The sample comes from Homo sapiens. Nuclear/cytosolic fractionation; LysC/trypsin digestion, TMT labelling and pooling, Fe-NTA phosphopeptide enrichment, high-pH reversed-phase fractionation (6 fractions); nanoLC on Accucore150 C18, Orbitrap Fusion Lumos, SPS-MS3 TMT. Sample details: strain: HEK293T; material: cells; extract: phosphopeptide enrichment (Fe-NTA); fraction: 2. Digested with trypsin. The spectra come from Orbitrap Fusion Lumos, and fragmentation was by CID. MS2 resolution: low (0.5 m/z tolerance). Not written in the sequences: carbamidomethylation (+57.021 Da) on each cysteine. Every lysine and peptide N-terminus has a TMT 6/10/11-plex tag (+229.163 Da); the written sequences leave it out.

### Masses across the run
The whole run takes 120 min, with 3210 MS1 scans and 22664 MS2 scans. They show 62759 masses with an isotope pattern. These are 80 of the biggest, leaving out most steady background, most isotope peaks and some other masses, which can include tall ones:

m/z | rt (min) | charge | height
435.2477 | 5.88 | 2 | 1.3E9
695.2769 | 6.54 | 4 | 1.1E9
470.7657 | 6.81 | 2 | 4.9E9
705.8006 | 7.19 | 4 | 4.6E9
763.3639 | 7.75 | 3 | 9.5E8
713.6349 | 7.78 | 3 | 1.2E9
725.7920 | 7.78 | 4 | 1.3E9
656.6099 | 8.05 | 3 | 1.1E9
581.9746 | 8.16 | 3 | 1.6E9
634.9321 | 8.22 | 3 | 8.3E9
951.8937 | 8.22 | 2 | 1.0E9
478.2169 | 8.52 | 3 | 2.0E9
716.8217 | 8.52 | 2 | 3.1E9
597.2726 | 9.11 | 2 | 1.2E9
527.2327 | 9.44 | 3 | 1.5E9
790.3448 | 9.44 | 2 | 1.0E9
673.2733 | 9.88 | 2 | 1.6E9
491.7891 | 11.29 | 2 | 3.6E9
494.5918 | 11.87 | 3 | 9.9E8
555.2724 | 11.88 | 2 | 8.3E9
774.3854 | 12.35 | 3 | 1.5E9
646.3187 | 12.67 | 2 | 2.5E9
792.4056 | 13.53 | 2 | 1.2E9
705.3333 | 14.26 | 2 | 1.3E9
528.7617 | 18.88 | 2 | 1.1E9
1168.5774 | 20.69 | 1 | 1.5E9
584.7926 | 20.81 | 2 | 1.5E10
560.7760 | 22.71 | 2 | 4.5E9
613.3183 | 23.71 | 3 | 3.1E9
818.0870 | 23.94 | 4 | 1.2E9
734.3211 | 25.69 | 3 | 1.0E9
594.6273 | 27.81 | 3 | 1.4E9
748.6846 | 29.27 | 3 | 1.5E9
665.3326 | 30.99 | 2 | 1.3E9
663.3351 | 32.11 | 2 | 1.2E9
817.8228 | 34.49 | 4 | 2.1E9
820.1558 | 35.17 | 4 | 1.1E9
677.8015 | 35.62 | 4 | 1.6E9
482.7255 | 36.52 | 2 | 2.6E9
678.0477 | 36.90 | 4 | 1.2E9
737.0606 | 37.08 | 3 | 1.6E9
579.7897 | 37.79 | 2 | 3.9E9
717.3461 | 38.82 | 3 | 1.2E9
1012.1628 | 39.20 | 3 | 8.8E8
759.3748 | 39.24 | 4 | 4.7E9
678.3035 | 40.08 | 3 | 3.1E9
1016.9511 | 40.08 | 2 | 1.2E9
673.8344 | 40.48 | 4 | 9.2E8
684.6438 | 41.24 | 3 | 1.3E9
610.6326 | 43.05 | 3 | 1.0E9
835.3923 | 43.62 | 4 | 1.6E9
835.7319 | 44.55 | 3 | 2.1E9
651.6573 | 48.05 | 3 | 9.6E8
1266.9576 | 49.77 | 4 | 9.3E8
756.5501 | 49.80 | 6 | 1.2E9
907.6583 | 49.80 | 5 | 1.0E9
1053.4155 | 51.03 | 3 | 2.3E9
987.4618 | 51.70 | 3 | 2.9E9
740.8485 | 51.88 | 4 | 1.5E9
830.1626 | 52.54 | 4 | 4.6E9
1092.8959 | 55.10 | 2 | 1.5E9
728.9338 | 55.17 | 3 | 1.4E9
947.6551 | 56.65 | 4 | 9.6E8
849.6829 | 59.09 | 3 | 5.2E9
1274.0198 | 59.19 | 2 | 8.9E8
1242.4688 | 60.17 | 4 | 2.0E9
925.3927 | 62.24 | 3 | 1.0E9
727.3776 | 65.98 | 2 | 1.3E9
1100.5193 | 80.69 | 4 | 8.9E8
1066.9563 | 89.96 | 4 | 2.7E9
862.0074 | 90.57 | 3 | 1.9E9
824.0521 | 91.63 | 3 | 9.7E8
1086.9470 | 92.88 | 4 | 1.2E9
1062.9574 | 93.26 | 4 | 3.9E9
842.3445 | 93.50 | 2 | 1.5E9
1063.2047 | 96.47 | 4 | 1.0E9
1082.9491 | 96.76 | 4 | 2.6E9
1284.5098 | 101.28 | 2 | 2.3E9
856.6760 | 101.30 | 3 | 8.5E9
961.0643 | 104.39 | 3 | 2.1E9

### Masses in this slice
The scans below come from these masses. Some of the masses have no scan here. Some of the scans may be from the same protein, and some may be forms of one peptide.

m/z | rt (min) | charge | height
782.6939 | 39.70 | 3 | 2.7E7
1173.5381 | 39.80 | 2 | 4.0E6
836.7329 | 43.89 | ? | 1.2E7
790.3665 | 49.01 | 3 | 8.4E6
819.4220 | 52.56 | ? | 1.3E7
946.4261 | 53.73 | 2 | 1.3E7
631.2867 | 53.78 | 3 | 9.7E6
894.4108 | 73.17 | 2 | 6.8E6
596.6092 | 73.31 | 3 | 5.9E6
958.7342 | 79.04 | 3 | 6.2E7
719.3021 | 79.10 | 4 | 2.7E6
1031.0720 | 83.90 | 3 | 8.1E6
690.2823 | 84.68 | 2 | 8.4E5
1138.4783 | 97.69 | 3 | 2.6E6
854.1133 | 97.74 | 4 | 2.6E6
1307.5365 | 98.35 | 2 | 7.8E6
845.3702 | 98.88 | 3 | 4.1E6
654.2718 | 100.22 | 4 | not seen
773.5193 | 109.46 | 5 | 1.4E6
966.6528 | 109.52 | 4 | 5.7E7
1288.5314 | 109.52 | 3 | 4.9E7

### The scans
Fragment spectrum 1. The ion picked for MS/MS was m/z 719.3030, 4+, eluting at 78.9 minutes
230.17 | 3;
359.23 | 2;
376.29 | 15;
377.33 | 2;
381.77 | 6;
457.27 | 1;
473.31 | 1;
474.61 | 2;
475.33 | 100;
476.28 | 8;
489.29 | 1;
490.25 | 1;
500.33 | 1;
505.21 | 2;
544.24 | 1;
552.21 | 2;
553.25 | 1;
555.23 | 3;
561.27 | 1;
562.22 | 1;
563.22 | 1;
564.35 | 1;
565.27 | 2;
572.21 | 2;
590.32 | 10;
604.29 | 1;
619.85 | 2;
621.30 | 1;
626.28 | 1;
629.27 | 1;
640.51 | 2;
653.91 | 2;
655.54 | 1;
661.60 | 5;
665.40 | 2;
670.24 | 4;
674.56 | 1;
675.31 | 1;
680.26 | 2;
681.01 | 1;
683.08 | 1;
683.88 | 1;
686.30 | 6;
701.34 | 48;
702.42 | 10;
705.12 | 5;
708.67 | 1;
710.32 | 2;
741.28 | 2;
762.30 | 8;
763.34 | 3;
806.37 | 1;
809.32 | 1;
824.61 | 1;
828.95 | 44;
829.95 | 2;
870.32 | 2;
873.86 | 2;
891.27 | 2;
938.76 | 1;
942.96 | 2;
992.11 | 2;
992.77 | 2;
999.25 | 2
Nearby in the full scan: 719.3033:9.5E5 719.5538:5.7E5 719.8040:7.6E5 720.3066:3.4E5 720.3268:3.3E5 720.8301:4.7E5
Best match: EPVADEEEEDS[+79.9663]DDDVEPITEFR
Posterior probability: 0.90
Source protein: Methylosome subunit pICln (CLNS1A, P54105)
Peaks accounted for: y6^2 381.77, y4 552.21, y4 13C 553.25, b3 555.23, y6 762.30, y6 13C 763.34, b7 999.25

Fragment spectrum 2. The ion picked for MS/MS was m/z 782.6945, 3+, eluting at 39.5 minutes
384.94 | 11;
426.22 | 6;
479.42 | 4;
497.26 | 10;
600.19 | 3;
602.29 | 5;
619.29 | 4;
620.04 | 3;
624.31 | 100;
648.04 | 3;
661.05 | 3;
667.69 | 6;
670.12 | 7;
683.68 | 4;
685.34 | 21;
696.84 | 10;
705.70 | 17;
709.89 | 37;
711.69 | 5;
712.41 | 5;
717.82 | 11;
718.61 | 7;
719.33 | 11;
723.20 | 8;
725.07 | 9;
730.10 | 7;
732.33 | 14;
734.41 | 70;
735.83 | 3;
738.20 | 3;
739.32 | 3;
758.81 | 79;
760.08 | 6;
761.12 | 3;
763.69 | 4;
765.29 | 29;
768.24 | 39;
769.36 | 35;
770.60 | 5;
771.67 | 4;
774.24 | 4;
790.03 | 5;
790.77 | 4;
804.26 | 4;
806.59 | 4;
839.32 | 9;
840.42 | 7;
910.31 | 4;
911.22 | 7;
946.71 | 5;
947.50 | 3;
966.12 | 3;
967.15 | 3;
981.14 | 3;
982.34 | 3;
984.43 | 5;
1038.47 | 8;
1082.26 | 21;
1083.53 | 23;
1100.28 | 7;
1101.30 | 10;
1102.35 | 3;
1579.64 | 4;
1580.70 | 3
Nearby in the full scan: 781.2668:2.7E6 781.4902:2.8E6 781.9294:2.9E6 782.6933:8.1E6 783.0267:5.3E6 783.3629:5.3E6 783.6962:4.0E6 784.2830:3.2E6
Best match: GPS[+79.9663]PSS[+79.9663]PTPPAAAAPAEQAPR
Posterior probability: 0.65
Lower-ranked matches: GPSPS[+79.9663]S[+79.9663]PTPPAAAAPAEQAPR 0.20; GPS[+79.9663]PS[+79.9663]SPTPPAAAAPAEQAPR 0.10
Source protein: Glucocorticoid-induced transcript 1 protein (GLCCI1, Q86VQ1)
Fragments explained for the first candidate: y7^2 384.94, y5 600.19, y13^2 624.31, b13-H3PO4^2 705.70, b12-H2O^2 709.89, y15^2 723.20, y7 768.24, b6-H3PO4 804.26, y16^2 806.59, y8 839.32, y9 910.31, b8-H2O 1082.26, b8 1100.28

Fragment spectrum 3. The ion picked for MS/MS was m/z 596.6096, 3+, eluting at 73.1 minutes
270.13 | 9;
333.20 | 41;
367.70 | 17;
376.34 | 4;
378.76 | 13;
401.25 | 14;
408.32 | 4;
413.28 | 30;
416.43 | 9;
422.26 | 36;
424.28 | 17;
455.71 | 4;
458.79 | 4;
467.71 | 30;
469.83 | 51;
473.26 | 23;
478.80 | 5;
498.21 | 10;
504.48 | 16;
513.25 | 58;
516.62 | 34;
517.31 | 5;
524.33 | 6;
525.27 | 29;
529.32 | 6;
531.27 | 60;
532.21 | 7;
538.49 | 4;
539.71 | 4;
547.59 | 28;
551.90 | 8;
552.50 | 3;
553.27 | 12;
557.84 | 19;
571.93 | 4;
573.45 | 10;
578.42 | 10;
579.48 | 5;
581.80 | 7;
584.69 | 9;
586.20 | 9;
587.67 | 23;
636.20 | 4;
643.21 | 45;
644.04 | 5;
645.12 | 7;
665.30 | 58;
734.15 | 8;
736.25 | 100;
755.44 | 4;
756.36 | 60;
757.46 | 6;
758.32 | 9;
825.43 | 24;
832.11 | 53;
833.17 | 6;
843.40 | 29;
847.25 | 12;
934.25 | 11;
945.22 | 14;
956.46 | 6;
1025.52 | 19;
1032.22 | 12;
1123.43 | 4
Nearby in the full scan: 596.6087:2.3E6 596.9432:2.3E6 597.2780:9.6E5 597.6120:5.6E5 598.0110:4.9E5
Best match: GEIGGLSLS[+79.9663]PS[+79.9663]PER
Posterior probability: 0.99
Source protein: Scavenger receptor class F member 2 (SCARF2, Q96GP6)
Peaks accounted for: y5^2 333.20, y6-H3PO4^2 367.70, b6^2 378.76, y3 401.25, b7-H2O^2 413.28, b7^2 422.26, y7-H3PO4^2 424.28, y8-H3PO4^2 467.71, b8-H2O^2 469.83, y7^2 473.26, b8^2 478.80, b9-H3PO4^2 513.25, y8^2 516.62, y9-H3PO4^2 524.33, b3 529.32, y9^2 573.45, b4 586.20, b5 643.21, b5 13C 644.04, y5 665.30, y6-H3PO4 734.15, b6 756.36, b6 13C 757.46, b13-H3PO4^2 758.32, y6 832.11, y6 13C 833.17, b7 843.40, y7-H3PO4 847.25, y8-H3PO4 934.25, y7 945.22, b8 956.46, b9-H3PO4 1025.52, y8 1032.22, b9 1123.43

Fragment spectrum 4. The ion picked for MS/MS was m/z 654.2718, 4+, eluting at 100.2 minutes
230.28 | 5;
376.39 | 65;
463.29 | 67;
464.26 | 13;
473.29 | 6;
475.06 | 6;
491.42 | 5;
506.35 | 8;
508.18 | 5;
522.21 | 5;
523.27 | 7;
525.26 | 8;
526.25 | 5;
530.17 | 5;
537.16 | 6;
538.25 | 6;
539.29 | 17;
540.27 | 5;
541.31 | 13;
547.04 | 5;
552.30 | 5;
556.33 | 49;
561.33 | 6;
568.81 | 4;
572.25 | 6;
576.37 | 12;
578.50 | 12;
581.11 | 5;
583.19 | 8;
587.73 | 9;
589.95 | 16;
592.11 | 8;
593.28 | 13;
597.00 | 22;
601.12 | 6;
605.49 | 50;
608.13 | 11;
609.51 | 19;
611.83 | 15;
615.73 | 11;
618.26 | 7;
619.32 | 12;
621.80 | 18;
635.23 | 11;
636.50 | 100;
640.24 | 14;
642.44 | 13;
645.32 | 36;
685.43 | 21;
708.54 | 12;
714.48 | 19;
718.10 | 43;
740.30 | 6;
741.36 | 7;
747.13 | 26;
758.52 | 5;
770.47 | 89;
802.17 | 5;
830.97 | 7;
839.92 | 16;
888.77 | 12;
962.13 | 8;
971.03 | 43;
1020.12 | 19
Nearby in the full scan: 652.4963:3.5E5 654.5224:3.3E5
Best match: S[+79.9663]PVFS[+79.9663]DEDS[+79.9663]DLDFDISK
Posterior probability: 0.70
Lower-ranked matches: another sequence or form 0.30
Source protein: U3 small nucleolar ribonucleoprotein protein MPP10 (MPHOSPH10, O00566), if the peptide is right
Peaks accounted for: y1 376.39, y2 463.29, y2 13C 464.26, y3 576.37, b3 593.28, b4-H3PO4 642.44, b4 740.30, b12-H3PO4^2 839.92, b14-H3PO4^2 971.03, b14^2 1020.12

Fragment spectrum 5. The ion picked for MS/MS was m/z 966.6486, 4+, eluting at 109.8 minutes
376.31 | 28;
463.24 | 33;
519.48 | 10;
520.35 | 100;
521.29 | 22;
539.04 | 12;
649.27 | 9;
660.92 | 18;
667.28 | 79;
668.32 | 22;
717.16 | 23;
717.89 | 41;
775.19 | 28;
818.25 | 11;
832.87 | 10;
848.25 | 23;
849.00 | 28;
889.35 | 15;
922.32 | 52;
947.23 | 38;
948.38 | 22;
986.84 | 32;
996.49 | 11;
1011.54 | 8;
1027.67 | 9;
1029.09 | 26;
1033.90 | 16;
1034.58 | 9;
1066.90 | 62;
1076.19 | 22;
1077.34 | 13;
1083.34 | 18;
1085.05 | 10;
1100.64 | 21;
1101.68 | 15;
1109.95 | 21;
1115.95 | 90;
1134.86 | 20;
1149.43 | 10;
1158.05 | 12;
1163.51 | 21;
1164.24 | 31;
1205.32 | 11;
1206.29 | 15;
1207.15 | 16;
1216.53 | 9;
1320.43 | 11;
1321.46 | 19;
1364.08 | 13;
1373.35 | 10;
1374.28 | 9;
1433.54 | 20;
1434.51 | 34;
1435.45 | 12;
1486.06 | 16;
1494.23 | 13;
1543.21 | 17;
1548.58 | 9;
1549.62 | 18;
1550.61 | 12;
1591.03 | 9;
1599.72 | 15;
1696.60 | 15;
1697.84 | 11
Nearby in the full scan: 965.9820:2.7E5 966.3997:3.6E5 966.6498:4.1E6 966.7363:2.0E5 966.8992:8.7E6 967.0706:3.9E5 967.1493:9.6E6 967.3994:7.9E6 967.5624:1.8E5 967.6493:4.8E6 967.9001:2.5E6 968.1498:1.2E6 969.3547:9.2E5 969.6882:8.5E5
Best match: DDNDEEEEDIDFFEDIDS[+79.9663]DEDEGGLFGSK
Posterior probability: 0.99
Source protein: U3 small nucleolar ribonucleoprotein protein MPP10 (MPHOSPH10, O00566)
Peaks accounted for: y1 376.31, y2 463.24, y3 520.35, y3 13C 521.29, y4-H2O 649.27, y4 667.28, y4 13C 668.32, b5 818.25, y13^2 832.87, y14^2 889.35, b6 or y15^2 947.23, b14^2 986.84, y16^2 1011.54, b7 or y17-H2O^2 1076.19, y17^2 1085.05, b16^2 1100.64, b17^2 1158.05, b8 1205.32, y19-H2O^2 1207.15, b9 1320.43, b10 1433.54, b11 1548.58, y12 1549.62, y12 13C 1550.61

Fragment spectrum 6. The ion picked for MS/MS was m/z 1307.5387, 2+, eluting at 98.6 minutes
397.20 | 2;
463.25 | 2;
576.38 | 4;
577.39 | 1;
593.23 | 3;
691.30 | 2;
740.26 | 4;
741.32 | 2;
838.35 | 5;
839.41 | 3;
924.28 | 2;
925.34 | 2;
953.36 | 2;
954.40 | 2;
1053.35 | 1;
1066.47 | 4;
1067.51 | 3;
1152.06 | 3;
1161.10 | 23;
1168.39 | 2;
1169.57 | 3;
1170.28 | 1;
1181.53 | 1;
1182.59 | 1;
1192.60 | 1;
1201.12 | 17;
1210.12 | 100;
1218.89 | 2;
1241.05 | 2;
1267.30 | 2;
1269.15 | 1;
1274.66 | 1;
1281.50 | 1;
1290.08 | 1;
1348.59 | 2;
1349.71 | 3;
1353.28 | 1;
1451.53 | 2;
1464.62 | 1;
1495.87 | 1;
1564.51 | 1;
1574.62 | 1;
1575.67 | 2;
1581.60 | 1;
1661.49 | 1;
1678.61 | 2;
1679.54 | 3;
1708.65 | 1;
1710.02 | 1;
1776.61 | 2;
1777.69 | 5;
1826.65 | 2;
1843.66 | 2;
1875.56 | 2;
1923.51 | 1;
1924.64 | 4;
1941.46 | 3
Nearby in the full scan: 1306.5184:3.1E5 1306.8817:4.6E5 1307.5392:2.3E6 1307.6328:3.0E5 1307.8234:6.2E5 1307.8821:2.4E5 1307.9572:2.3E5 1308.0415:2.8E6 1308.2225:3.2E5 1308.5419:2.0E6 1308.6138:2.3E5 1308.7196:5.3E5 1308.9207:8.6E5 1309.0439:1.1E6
Best match: S[+79.9663]PVFS[+79.9663]DEDS[+79.9663]DLDFDISK
Posterior probability: 0.90
Source protein: U3 small nucleolar ribonucleoprotein protein MPP10 (MPHOSPH10, O00566)
Peaks accounted for: y2 463.25, y3 576.38, y3 13C 577.39, b3 593.23, y4 691.30, b4 740.26, b4 13C 741.32, y5 838.35, y5 13C 839.41, b6-H3PO4 924.28, b6-H3PO4 13C 925.34, y6 953.36, y6 13C 954.40, b7-H3PO4 1053.35, y7 1066.47, y7 13C 1067.51, b8-H3PO4 1168.39, y9 1348.59, y11-NH3 1575.67, b11 1661.49, b12-H3PO4 1678.61, y13-H3PO4 1776.61

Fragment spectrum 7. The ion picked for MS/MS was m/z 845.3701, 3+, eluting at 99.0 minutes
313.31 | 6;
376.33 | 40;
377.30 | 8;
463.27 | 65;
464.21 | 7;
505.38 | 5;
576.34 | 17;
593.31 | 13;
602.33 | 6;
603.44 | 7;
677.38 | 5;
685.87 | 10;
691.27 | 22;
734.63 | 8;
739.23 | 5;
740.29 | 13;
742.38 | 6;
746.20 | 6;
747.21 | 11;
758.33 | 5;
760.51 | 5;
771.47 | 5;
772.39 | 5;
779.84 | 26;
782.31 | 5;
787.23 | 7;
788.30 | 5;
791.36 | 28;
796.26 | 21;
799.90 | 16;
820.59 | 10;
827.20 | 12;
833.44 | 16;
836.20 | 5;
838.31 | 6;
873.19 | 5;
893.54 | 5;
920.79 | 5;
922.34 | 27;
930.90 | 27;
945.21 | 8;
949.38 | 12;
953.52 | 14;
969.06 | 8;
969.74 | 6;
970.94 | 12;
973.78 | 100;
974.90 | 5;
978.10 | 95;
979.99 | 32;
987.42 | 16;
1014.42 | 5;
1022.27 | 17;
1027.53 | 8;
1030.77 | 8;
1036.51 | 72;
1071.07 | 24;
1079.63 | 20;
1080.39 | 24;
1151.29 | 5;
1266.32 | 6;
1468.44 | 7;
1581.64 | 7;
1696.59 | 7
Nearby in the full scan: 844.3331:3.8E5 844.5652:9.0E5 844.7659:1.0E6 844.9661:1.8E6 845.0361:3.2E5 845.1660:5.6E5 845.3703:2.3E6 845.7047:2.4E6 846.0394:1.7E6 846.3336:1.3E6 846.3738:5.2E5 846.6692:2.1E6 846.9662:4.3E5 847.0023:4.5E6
Relative to scan 6, this peptide measures about 79.97 Da lighter. The peaks in common include that scan's b3, b4, y2, y3, y4, y5 and y6. Moved by the same mass: scan 6's b11 to 1581.64.
Best match: S[+79.9663]PVFS[+79.9663]DEDSDLDFDISK
Posterior probability: 0.80
Lower-ranked matches: S[+79.9663]PVFSDEDS[+79.9663]DLDFDISK 0.20
Source protein: U3 small nucleolar ribonucleoprotein protein MPP10 (MPHOSPH10, O00566)
Fragments explained for the first candidate: y1 376.33, y1 13C 377.30, y2 463.27, y2 13C 464.21, y3 576.34, b3 593.31, b9^2 677.38, b10-H3PO4^2 685.87, y4 691.27, b10^2 734.63, b4 740.29, b11-H3PO4^2 742.38, b11-H2O^2 782.31, b11^2 791.36, b12-H3PO4^2 799.90, y5 838.31, b13-H3PO4^2 873.19, b13^2 or y14-H3PO4^2 922.34, b14-H3PO4^2 930.90, y6 953.52, b14-H2O^2 970.94, b14^2 979.99, b15-H3PO4^2 987.42, b6 1022.27, b15-H2O^2 1027.53, b16-H3PO4^2 1030.77, b15^2 1036.51, b16-H2O^2 1071.07, b16^2 1080.39, b7 1151.29, b8 1266.32, b10 1468.44, b11 1581.64, b12 1696.59

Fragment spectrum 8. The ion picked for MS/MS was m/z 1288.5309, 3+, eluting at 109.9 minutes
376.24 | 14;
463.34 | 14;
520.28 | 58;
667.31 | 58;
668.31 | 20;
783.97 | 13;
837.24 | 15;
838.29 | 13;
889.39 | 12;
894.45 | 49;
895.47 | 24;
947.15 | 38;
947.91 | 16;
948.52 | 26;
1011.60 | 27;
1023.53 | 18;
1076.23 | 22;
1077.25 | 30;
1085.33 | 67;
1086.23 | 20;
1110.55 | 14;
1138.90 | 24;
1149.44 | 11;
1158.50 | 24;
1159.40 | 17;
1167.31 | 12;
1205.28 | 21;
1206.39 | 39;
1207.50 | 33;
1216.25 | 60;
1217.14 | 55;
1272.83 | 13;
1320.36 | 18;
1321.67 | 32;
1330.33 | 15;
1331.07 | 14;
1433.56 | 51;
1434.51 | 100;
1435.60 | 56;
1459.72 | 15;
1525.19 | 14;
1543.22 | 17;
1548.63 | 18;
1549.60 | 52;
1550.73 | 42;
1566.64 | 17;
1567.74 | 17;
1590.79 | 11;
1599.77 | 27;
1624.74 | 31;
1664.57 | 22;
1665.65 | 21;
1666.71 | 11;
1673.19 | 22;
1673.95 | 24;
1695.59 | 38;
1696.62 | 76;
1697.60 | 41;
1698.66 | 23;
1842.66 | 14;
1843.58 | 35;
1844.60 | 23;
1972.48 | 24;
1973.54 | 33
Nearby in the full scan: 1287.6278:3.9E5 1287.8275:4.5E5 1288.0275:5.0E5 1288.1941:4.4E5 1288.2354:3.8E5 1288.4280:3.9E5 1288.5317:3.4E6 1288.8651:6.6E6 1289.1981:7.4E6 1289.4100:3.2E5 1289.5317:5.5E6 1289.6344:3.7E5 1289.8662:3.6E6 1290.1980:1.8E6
The same neutral mass as scan 5, in a different charge state and at about the same time. Recurring here: scan 5's y1, y2, y3, y4, y12, y14^2, y16^2 and y17^2.
Best match: DDNDEEEEDIDFFEDIDS[+79.9663]DEDEGGLFGSK
Posterior probability: 0.99
Source protein: U3 small nucleolar ribonucleoprotein protein MPP10 (MPHOSPH10, O00566)
Peaks accounted for: y1 376.24, y2 463.34, y3 520.28, y4 667.31, y4 13C 668.31, y13-H3PO4^2 783.97, y14^2 889.39, y7 894.45, y7 13C 895.47, y15^2 947.15, y16^2 1011.60, y8 1023.53, b7 or y17-H2O^2 1076.23, y17^2 1085.33, y18^2 1158.50, b8 1205.28, y19^2 1216.25, y20^2 1272.83, b9 1320.36, y21^2 1330.33, b10 1433.56, b11 1548.63, y12 1549.60, y12 13C 1550.73, y13-H3PO4 1566.64, y13-H3PO4 13C 1567.74, y13 1664.57, y13 13C 1665.65, b12 1695.59, b13 1842.66

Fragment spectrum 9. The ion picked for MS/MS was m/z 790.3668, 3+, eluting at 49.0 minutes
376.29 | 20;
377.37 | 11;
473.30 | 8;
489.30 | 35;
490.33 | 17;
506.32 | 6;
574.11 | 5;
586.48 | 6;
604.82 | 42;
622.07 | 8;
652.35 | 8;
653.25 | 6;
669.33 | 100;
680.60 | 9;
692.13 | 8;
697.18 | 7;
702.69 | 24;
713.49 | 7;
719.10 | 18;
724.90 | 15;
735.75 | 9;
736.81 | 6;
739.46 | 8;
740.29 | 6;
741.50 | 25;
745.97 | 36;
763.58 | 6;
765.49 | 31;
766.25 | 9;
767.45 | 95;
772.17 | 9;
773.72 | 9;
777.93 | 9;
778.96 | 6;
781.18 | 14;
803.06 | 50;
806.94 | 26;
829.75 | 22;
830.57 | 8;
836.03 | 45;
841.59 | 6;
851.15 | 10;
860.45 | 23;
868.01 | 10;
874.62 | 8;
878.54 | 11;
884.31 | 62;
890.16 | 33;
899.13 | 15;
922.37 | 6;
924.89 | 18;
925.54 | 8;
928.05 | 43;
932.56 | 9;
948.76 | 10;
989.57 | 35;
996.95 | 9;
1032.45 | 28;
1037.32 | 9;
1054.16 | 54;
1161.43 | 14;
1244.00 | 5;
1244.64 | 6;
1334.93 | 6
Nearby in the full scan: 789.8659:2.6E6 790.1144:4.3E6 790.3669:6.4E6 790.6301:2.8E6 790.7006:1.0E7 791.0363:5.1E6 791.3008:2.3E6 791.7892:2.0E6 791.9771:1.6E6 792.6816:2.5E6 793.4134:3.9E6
Best match: FEEESKEPVADEEEED
Posterior probability: 0.99
Source protein: Methylosome subunit pICln (CLNS1A, P54105)
Peaks accounted for: b2 506.32, b6^2 604.82, b7^2 669.33, y6 765.49, b9^2 767.45, b10^2 803.06, y7 836.03, b11^2 860.45, y13^2 868.01, b12^2 924.89, y14^2 932.56, b13^2 989.57, y15^2 996.95, y9 1032.45, b14^2 1054.16, y10 1161.43

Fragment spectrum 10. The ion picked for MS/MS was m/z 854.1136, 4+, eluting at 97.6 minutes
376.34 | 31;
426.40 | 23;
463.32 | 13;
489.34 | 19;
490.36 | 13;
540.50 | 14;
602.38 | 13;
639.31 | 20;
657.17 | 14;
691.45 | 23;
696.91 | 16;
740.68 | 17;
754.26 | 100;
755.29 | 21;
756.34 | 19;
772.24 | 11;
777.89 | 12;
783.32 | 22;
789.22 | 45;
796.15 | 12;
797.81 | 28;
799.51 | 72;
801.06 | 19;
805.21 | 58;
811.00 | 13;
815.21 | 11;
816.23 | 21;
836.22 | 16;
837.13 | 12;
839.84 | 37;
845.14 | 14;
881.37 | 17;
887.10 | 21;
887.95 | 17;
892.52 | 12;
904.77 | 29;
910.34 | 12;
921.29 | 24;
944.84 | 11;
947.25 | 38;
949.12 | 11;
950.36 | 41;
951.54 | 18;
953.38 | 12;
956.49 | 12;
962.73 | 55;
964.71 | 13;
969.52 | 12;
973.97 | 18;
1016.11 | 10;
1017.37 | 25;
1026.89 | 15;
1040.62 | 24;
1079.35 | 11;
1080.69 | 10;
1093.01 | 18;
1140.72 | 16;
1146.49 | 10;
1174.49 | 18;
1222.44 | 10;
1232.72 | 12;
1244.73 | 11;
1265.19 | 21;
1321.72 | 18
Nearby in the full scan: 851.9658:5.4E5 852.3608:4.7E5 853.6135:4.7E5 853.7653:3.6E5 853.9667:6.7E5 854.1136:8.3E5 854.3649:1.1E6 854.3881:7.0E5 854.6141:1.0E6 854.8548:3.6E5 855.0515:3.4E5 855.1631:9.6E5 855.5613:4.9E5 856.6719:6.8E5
Best match: DFFDPVES[+79.9663]DEDITNVHDDELDS[+79.9663]NK
Posterior probability: 0.85
Lower-ranked matches: DFFDPVESDEDIT[+79.9663]NVHDDELDS[+79.9663]NK 0.15
Source protein: U3 small nucleolar ribonucleoprotein protein MPP10 (MPHOSPH10, O00566)
Fragments explained for the first candidate: y1 376.34, b3 639.31, y3 657.17, b4 754.26, b4 13C 755.29, y4 772.24, y11^2 797.81, y12-H3PO4^2 799.51, b12-H3PO4^2 811.00, y13^2 904.77, b13^2 910.34, b6 950.36, b6 13C 951.54, y14^2 962.73, y15^2 1026.89, b7 1079.35, y8-H3PO4 1146.49, y18^2 1232.72, b19^2 1265.19, b20^2 or y20-H2O^2 1321.72

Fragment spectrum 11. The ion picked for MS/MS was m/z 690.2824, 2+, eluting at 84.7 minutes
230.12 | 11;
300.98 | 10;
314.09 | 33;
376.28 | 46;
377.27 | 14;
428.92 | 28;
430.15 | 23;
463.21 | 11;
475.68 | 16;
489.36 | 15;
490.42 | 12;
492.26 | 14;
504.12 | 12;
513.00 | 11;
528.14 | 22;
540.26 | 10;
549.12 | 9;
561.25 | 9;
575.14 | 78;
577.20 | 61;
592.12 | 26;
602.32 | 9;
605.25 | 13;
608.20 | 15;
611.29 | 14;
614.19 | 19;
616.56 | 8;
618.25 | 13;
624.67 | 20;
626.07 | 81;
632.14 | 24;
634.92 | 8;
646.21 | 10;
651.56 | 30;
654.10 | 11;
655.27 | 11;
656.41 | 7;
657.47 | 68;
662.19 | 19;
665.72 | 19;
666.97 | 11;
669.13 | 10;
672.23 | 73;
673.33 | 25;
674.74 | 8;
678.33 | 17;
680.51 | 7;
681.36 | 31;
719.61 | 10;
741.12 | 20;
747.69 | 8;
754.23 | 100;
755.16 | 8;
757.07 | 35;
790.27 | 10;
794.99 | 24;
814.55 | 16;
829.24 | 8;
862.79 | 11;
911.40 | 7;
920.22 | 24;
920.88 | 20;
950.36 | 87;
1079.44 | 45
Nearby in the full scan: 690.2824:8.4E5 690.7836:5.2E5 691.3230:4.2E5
Compared with scan 10, this peptide measures about 2033.88 Da lighter. Recurring here: scan 10's b4, b6 and b7.
Best match: DFFDPVES[+79.9663]D
Posterior probability: 0.98
Source protein: U3 small nucleolar ribonucleoprotein protein MPP10 (MPHOSPH10, O00566)
Peaks accounted for: y2 300.98, b2 492.26, y5-H3PO4 528.14, a3 611.29, y5 626.07, parent-H2O^2 681.36, y6 741.12, b4 754.23, b4 13C 755.16, y7-H3PO4 790.27, b6 950.36, b7 1079.44

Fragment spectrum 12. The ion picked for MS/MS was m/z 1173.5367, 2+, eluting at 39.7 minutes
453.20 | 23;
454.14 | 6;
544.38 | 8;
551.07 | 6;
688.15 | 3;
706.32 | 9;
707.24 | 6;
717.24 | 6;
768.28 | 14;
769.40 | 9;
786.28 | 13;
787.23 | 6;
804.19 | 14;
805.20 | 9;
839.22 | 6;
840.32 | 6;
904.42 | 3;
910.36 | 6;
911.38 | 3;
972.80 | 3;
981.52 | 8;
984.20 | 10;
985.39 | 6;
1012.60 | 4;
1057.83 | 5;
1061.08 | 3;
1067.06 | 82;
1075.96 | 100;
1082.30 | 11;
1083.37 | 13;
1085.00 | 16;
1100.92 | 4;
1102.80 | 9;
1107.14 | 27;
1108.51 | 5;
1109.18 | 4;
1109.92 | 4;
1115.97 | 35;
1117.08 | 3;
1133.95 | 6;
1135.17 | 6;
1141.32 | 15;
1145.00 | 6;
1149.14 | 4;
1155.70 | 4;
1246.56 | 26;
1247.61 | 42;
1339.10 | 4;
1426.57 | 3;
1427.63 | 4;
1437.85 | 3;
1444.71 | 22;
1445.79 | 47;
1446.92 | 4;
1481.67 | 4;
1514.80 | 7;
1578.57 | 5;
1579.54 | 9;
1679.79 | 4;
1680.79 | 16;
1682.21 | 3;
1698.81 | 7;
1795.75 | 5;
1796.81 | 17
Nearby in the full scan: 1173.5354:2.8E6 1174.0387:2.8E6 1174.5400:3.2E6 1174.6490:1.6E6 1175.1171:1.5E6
Best match: GPS[+79.9663]PSS[+79.9663]PTPPAAAAPAEQAPR
Posterior probability: 0.50
Lower-ranked matches: GPS[+79.9663]PS[+79.9663]SPTPPAAAAPAEQAPR 0.40
Source protein: Glucocorticoid-induced transcript 1 protein (GLCCI1, Q86VQ1)
Fragments explained for the first candidate: b3-H3PO4 or y4-H2O 453.20, b3 551.07, b5-H2O 717.24, y7 768.28, b6-H3PO4 804.19, b6-H3PO4 13C 805.20, y8 839.22, y9 910.36, y9 13C 911.38, b8-H2O 1082.30, b8-NH3 1083.37, y13 1246.56, y15-H2O 1426.57, y15-NH3 1427.63, y15 1444.71, b14 1578.57, y17-H2O 1680.79, y17 1698.81, y18 1795.75

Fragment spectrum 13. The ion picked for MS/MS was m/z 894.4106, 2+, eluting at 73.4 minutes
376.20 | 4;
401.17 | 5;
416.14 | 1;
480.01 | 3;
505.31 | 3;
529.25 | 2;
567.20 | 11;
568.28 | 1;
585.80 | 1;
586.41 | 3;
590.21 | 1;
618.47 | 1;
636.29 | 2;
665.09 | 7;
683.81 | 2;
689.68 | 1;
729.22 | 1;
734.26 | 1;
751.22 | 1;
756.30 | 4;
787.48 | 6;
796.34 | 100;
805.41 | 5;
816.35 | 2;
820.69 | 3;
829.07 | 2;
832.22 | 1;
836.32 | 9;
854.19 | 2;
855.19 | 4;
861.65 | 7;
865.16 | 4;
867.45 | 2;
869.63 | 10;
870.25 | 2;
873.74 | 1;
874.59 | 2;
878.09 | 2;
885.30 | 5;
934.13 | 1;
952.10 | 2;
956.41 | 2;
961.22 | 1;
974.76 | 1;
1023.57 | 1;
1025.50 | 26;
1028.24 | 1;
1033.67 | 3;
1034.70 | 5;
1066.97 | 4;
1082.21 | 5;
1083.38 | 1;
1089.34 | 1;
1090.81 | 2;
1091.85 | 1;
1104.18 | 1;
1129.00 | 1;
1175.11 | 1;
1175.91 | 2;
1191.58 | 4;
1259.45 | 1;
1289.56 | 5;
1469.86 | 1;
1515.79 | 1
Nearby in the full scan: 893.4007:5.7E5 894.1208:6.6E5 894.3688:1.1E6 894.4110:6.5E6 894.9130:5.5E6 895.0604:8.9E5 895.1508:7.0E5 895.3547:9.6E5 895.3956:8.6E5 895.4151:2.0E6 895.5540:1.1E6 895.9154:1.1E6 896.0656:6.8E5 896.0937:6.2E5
The same neutral mass as scan 3, at another charge and at about the same time. Shared peaks include scan 3's b3, b4, b6, b8, y3 and y5.
Best match: GEIGGLSLS[+79.9663]PS[+79.9663]PER
Posterior probability: 0.98
Source protein: Scavenger receptor class F member 2 (SCARF2, Q96GP6)
Peaks accounted for: y3 401.17, b3 529.25, y5-H3PO4 567.20, b4 586.41, y5 665.09, y6-H3PO4 734.26, b6 756.30, parent-H2O^2 885.30, b8 956.41, b9-H3PO4 1025.50, b11-H3PO4 1289.56

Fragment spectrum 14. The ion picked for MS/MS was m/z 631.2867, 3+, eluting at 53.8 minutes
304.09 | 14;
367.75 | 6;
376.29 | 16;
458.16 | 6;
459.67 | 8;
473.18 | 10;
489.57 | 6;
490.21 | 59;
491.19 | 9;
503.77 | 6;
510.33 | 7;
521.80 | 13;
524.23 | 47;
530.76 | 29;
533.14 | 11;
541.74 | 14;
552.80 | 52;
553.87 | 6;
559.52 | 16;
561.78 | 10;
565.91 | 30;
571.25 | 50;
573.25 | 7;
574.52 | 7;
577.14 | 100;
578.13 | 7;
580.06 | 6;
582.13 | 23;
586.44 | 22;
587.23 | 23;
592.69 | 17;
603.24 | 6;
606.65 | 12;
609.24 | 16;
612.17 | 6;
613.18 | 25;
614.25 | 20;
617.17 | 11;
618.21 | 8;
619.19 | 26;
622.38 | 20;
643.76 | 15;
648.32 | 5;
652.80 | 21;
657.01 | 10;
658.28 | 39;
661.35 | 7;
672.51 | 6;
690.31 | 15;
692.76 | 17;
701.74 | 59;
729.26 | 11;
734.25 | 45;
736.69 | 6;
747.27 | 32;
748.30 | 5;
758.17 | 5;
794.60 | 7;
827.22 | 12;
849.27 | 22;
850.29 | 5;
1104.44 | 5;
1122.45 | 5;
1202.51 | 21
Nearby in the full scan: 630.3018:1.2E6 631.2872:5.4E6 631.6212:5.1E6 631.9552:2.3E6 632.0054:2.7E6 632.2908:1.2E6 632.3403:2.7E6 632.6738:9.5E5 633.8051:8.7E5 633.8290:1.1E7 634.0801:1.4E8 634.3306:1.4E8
Best match: EVLYDS[+79.9663]EGLSGEER
Posterior probability: 0.99
Source protein: Splicing factor, arginine/serine-rich 19 (SCAF1, Q9H7N4)
Peaks accounted for: y2 304.09, b2 458.16, y9-H3PO4^2 or y4-NH3 473.18, y4 490.21, y4 13C 491.19, b7-H3PO4^2 524.23, y10-H3PO4^2 530.76, b8-H3PO4^2 552.80, b3 571.25, b7^2 573.25, y5 577.14, y5 13C 578.13, b8-H2O^2 592.69, b9-H3PO4^2 609.24, y11-H3PO4^2 612.17, b10-H3PO4^2 or y11-NH3^2 652.80, b9^2 658.28, y11^2 661.35, y6 690.31, b10-H2O^2 692.76, b10^2 701.74, b4 734.25, y7 747.27, y7 13C 748.30, b5 849.27, b8-H3PO4 1104.44, b8 1202.51

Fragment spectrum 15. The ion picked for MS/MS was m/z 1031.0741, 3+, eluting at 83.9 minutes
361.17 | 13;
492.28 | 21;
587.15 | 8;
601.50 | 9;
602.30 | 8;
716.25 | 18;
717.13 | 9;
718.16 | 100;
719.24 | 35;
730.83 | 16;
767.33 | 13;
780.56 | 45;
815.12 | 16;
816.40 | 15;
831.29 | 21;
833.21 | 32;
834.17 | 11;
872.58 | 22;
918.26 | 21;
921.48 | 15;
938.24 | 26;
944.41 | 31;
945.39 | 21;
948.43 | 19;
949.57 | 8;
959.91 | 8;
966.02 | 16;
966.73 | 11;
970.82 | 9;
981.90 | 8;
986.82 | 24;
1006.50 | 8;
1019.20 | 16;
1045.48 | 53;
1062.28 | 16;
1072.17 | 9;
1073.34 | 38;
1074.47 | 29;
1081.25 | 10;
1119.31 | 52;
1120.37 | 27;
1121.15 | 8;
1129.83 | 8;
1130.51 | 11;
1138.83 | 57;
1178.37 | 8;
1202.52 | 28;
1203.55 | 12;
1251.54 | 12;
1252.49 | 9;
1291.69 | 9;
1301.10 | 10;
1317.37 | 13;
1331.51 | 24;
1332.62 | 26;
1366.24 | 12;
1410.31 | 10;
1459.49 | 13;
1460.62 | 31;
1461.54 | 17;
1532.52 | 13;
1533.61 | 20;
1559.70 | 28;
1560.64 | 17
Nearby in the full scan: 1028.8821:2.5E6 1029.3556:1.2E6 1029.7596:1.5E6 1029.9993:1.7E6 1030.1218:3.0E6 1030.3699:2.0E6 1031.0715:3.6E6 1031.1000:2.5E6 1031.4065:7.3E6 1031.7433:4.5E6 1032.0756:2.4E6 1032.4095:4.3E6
Best match: EDLEDLEEEEVS[+79.9663]DMGNDDPEMGER
Posterior probability: 0.99
Source protein: U3 small nucleolar ribonucleoprotein protein MPP10 (MPHOSPH10, O00566)
Peaks accounted for: y3 361.17, y4 492.28, b3 587.15, b4 716.25, b4 13C 717.13, y6 718.16, y6 13C 719.24, b11^2 780.56, b12-H3PO4^2 or y7-H2O 815.12, y14^2 816.40, b5 831.29, y7 833.21, y7 13C 834.17, b13-H3PO4^2 872.58, b13^2 921.48, b6 944.41, y8 948.43, y8 13C 949.57, b15-H3PO4^2 966.73, b14^2 986.82, b15-H2O^2 1006.50, y9 1062.28, b7 1073.34, y10 1119.31, y10 13C 1120.37, b17^2 1129.83, b18-H3PO4^2 1138.83, b18-H2O^2 1178.37, b8 1202.52, b8 13C 1203.55, b20-H3PO4^2 1251.54, b20-H2O^2 1291.69, b9 1331.51, b21^2 1366.24, b23-H3PO4^2 1410.31, b23^2 1459.49, b10 1460.62, b10 13C 1461.54, y13 1532.52, y14-H3PO4 1533.61, b11 1559.70, b11 13C 1560.64

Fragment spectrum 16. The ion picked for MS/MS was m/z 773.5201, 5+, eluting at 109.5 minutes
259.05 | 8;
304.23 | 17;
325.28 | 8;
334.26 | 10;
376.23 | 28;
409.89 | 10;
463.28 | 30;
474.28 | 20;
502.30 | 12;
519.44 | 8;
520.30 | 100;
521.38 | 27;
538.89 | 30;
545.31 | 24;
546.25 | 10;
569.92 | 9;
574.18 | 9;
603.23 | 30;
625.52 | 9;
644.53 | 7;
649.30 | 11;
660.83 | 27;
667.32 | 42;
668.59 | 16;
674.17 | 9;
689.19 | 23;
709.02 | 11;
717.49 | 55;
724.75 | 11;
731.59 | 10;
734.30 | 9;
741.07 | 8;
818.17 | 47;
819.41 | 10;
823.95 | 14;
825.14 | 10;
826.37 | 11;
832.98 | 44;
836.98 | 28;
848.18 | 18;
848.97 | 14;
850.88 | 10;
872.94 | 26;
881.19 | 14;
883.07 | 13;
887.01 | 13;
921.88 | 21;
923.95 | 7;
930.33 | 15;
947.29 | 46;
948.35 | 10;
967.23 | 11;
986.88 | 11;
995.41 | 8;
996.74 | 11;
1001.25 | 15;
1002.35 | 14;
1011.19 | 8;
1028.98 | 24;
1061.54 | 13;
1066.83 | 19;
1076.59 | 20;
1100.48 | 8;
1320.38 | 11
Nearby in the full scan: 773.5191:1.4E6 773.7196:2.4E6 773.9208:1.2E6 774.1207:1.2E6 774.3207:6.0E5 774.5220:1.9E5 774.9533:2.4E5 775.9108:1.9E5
Same neutral mass as scan 5, at another charge and at about the same time. Recurring here: that scan's b9, b14^2, b16^2, y1, y2, y3, y4 and y13^2.
Best match: DDNDEEEEDIDFFEDIDS[+79.9663]DEDEGGLFGSK
Posterior probability: 0.90
Source protein: U3 small nucleolar ribonucleoprotein protein MPP10 (MPHOSPH10, O00566)
Peaks accounted for: y4-H2O^2 325.28, y4^2 334.26, y1 376.23, y2 463.28, y3-H2O 502.30, y3 520.30, y3 13C 521.38, b7^2 538.89, y9^2 569.92, b3 574.18, y4-H2O 649.30, y4 667.32, b4 689.19, b10^2 717.49, b5 818.17, y13^2 832.98, b6-NH3 930.33, b6 947.29, b6 13C 948.35, b14^2 986.88, b16^2 1100.48, b9 1320.38

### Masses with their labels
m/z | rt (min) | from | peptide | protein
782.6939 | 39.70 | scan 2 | GPS[+79.9663]PSS[+79.9663]PTPPAAAAPAEQAPR (site uncertain) | GLCCI1
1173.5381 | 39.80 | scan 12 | GPS[+79.9663]PSS[+79.9663]PTPPAAAAPAEQAPR (site uncertain) | GLCCI1
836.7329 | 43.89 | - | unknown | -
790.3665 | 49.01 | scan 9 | FEEESKEPVADEEEED | CLNS1A
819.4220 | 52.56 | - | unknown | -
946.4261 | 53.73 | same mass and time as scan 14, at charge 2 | EVLYDS[+79.9663]EGLSGEER | SCAF1
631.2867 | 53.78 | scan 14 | EVLYDS[+79.9663]EGLSGEER | SCAF1
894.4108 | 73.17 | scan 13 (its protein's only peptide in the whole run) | GEIGGLSLS[+79.9663]PS[+79.9663]PER | SCARF2 (rests on one peptide)
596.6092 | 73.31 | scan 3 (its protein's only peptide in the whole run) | GEIGGLSLS[+79.9663]PS[+79.9663]PER | SCARF2 (rests on one peptide)
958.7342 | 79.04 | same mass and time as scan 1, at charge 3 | EPVADEEEEDS[+79.9663]DDDVEPITEFR | CLNS1A
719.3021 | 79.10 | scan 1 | EPVADEEEEDS[+79.9663]DDDVEPITEFR | CLNS1A
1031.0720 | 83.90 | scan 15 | EDLEDLEEEEVS[+79.9663]DMGNDDPEMGER | MPHOSPH10
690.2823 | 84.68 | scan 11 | DFFDPVES[+79.9663]D | MPHOSPH10
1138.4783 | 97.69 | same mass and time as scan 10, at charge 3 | DFFDPVES[+79.9663]DEDITNVHDDELDS[+79.9663]NK (site uncertain) | MPHOSPH10
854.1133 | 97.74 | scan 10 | DFFDPVES[+79.9663]DEDITNVHDDELDS[+79.9663]NK (site uncertain) | MPHOSPH10
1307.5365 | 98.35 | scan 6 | S[+79.9663]PVFS[+79.9663]DEDS[+79.9663]DLDFDISK | MPHOSPH10
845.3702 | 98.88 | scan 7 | S[+79.9663]PVFS[+79.9663]DEDSDLDFDISK (site uncertain) | MPHOSPH10
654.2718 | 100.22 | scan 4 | S[+79.9663]PVFS[+79.9663]DEDS[+79.9663]DLDFDISK (uncertain) | MPHOSPH10, if the peptide is right
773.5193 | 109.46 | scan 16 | DDNDEEEEDIDFFEDIDS[+79.9663]DEDEGGLFGSK | MPHOSPH10
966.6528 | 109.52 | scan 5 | DDNDEEEEDIDFFEDIDS[+79.9663]DEDEGGLFGSK | MPHOSPH10
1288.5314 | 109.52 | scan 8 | DDNDEEEEDIDFFEDIDS[+79.9663]DEDEGGLFGSK | MPHOSPH10

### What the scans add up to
- Scans 1 and 9: 2 peptides of Methylosome subunit pICln (CLNS1A, P54105). These scans cover residues 86-113 of its 237 residues.
- Scans 5, 6, 7, 8, 10, 11, 15 and 16: 5 peptides of U3 small nucleolar ribonucleoprotein protein MPP10 (MPHOSPH10, O00566). These scans cover residues 128-151, 163-179, 225-253 and 268-291 of its 681 residues. Scan 4 may belong here too.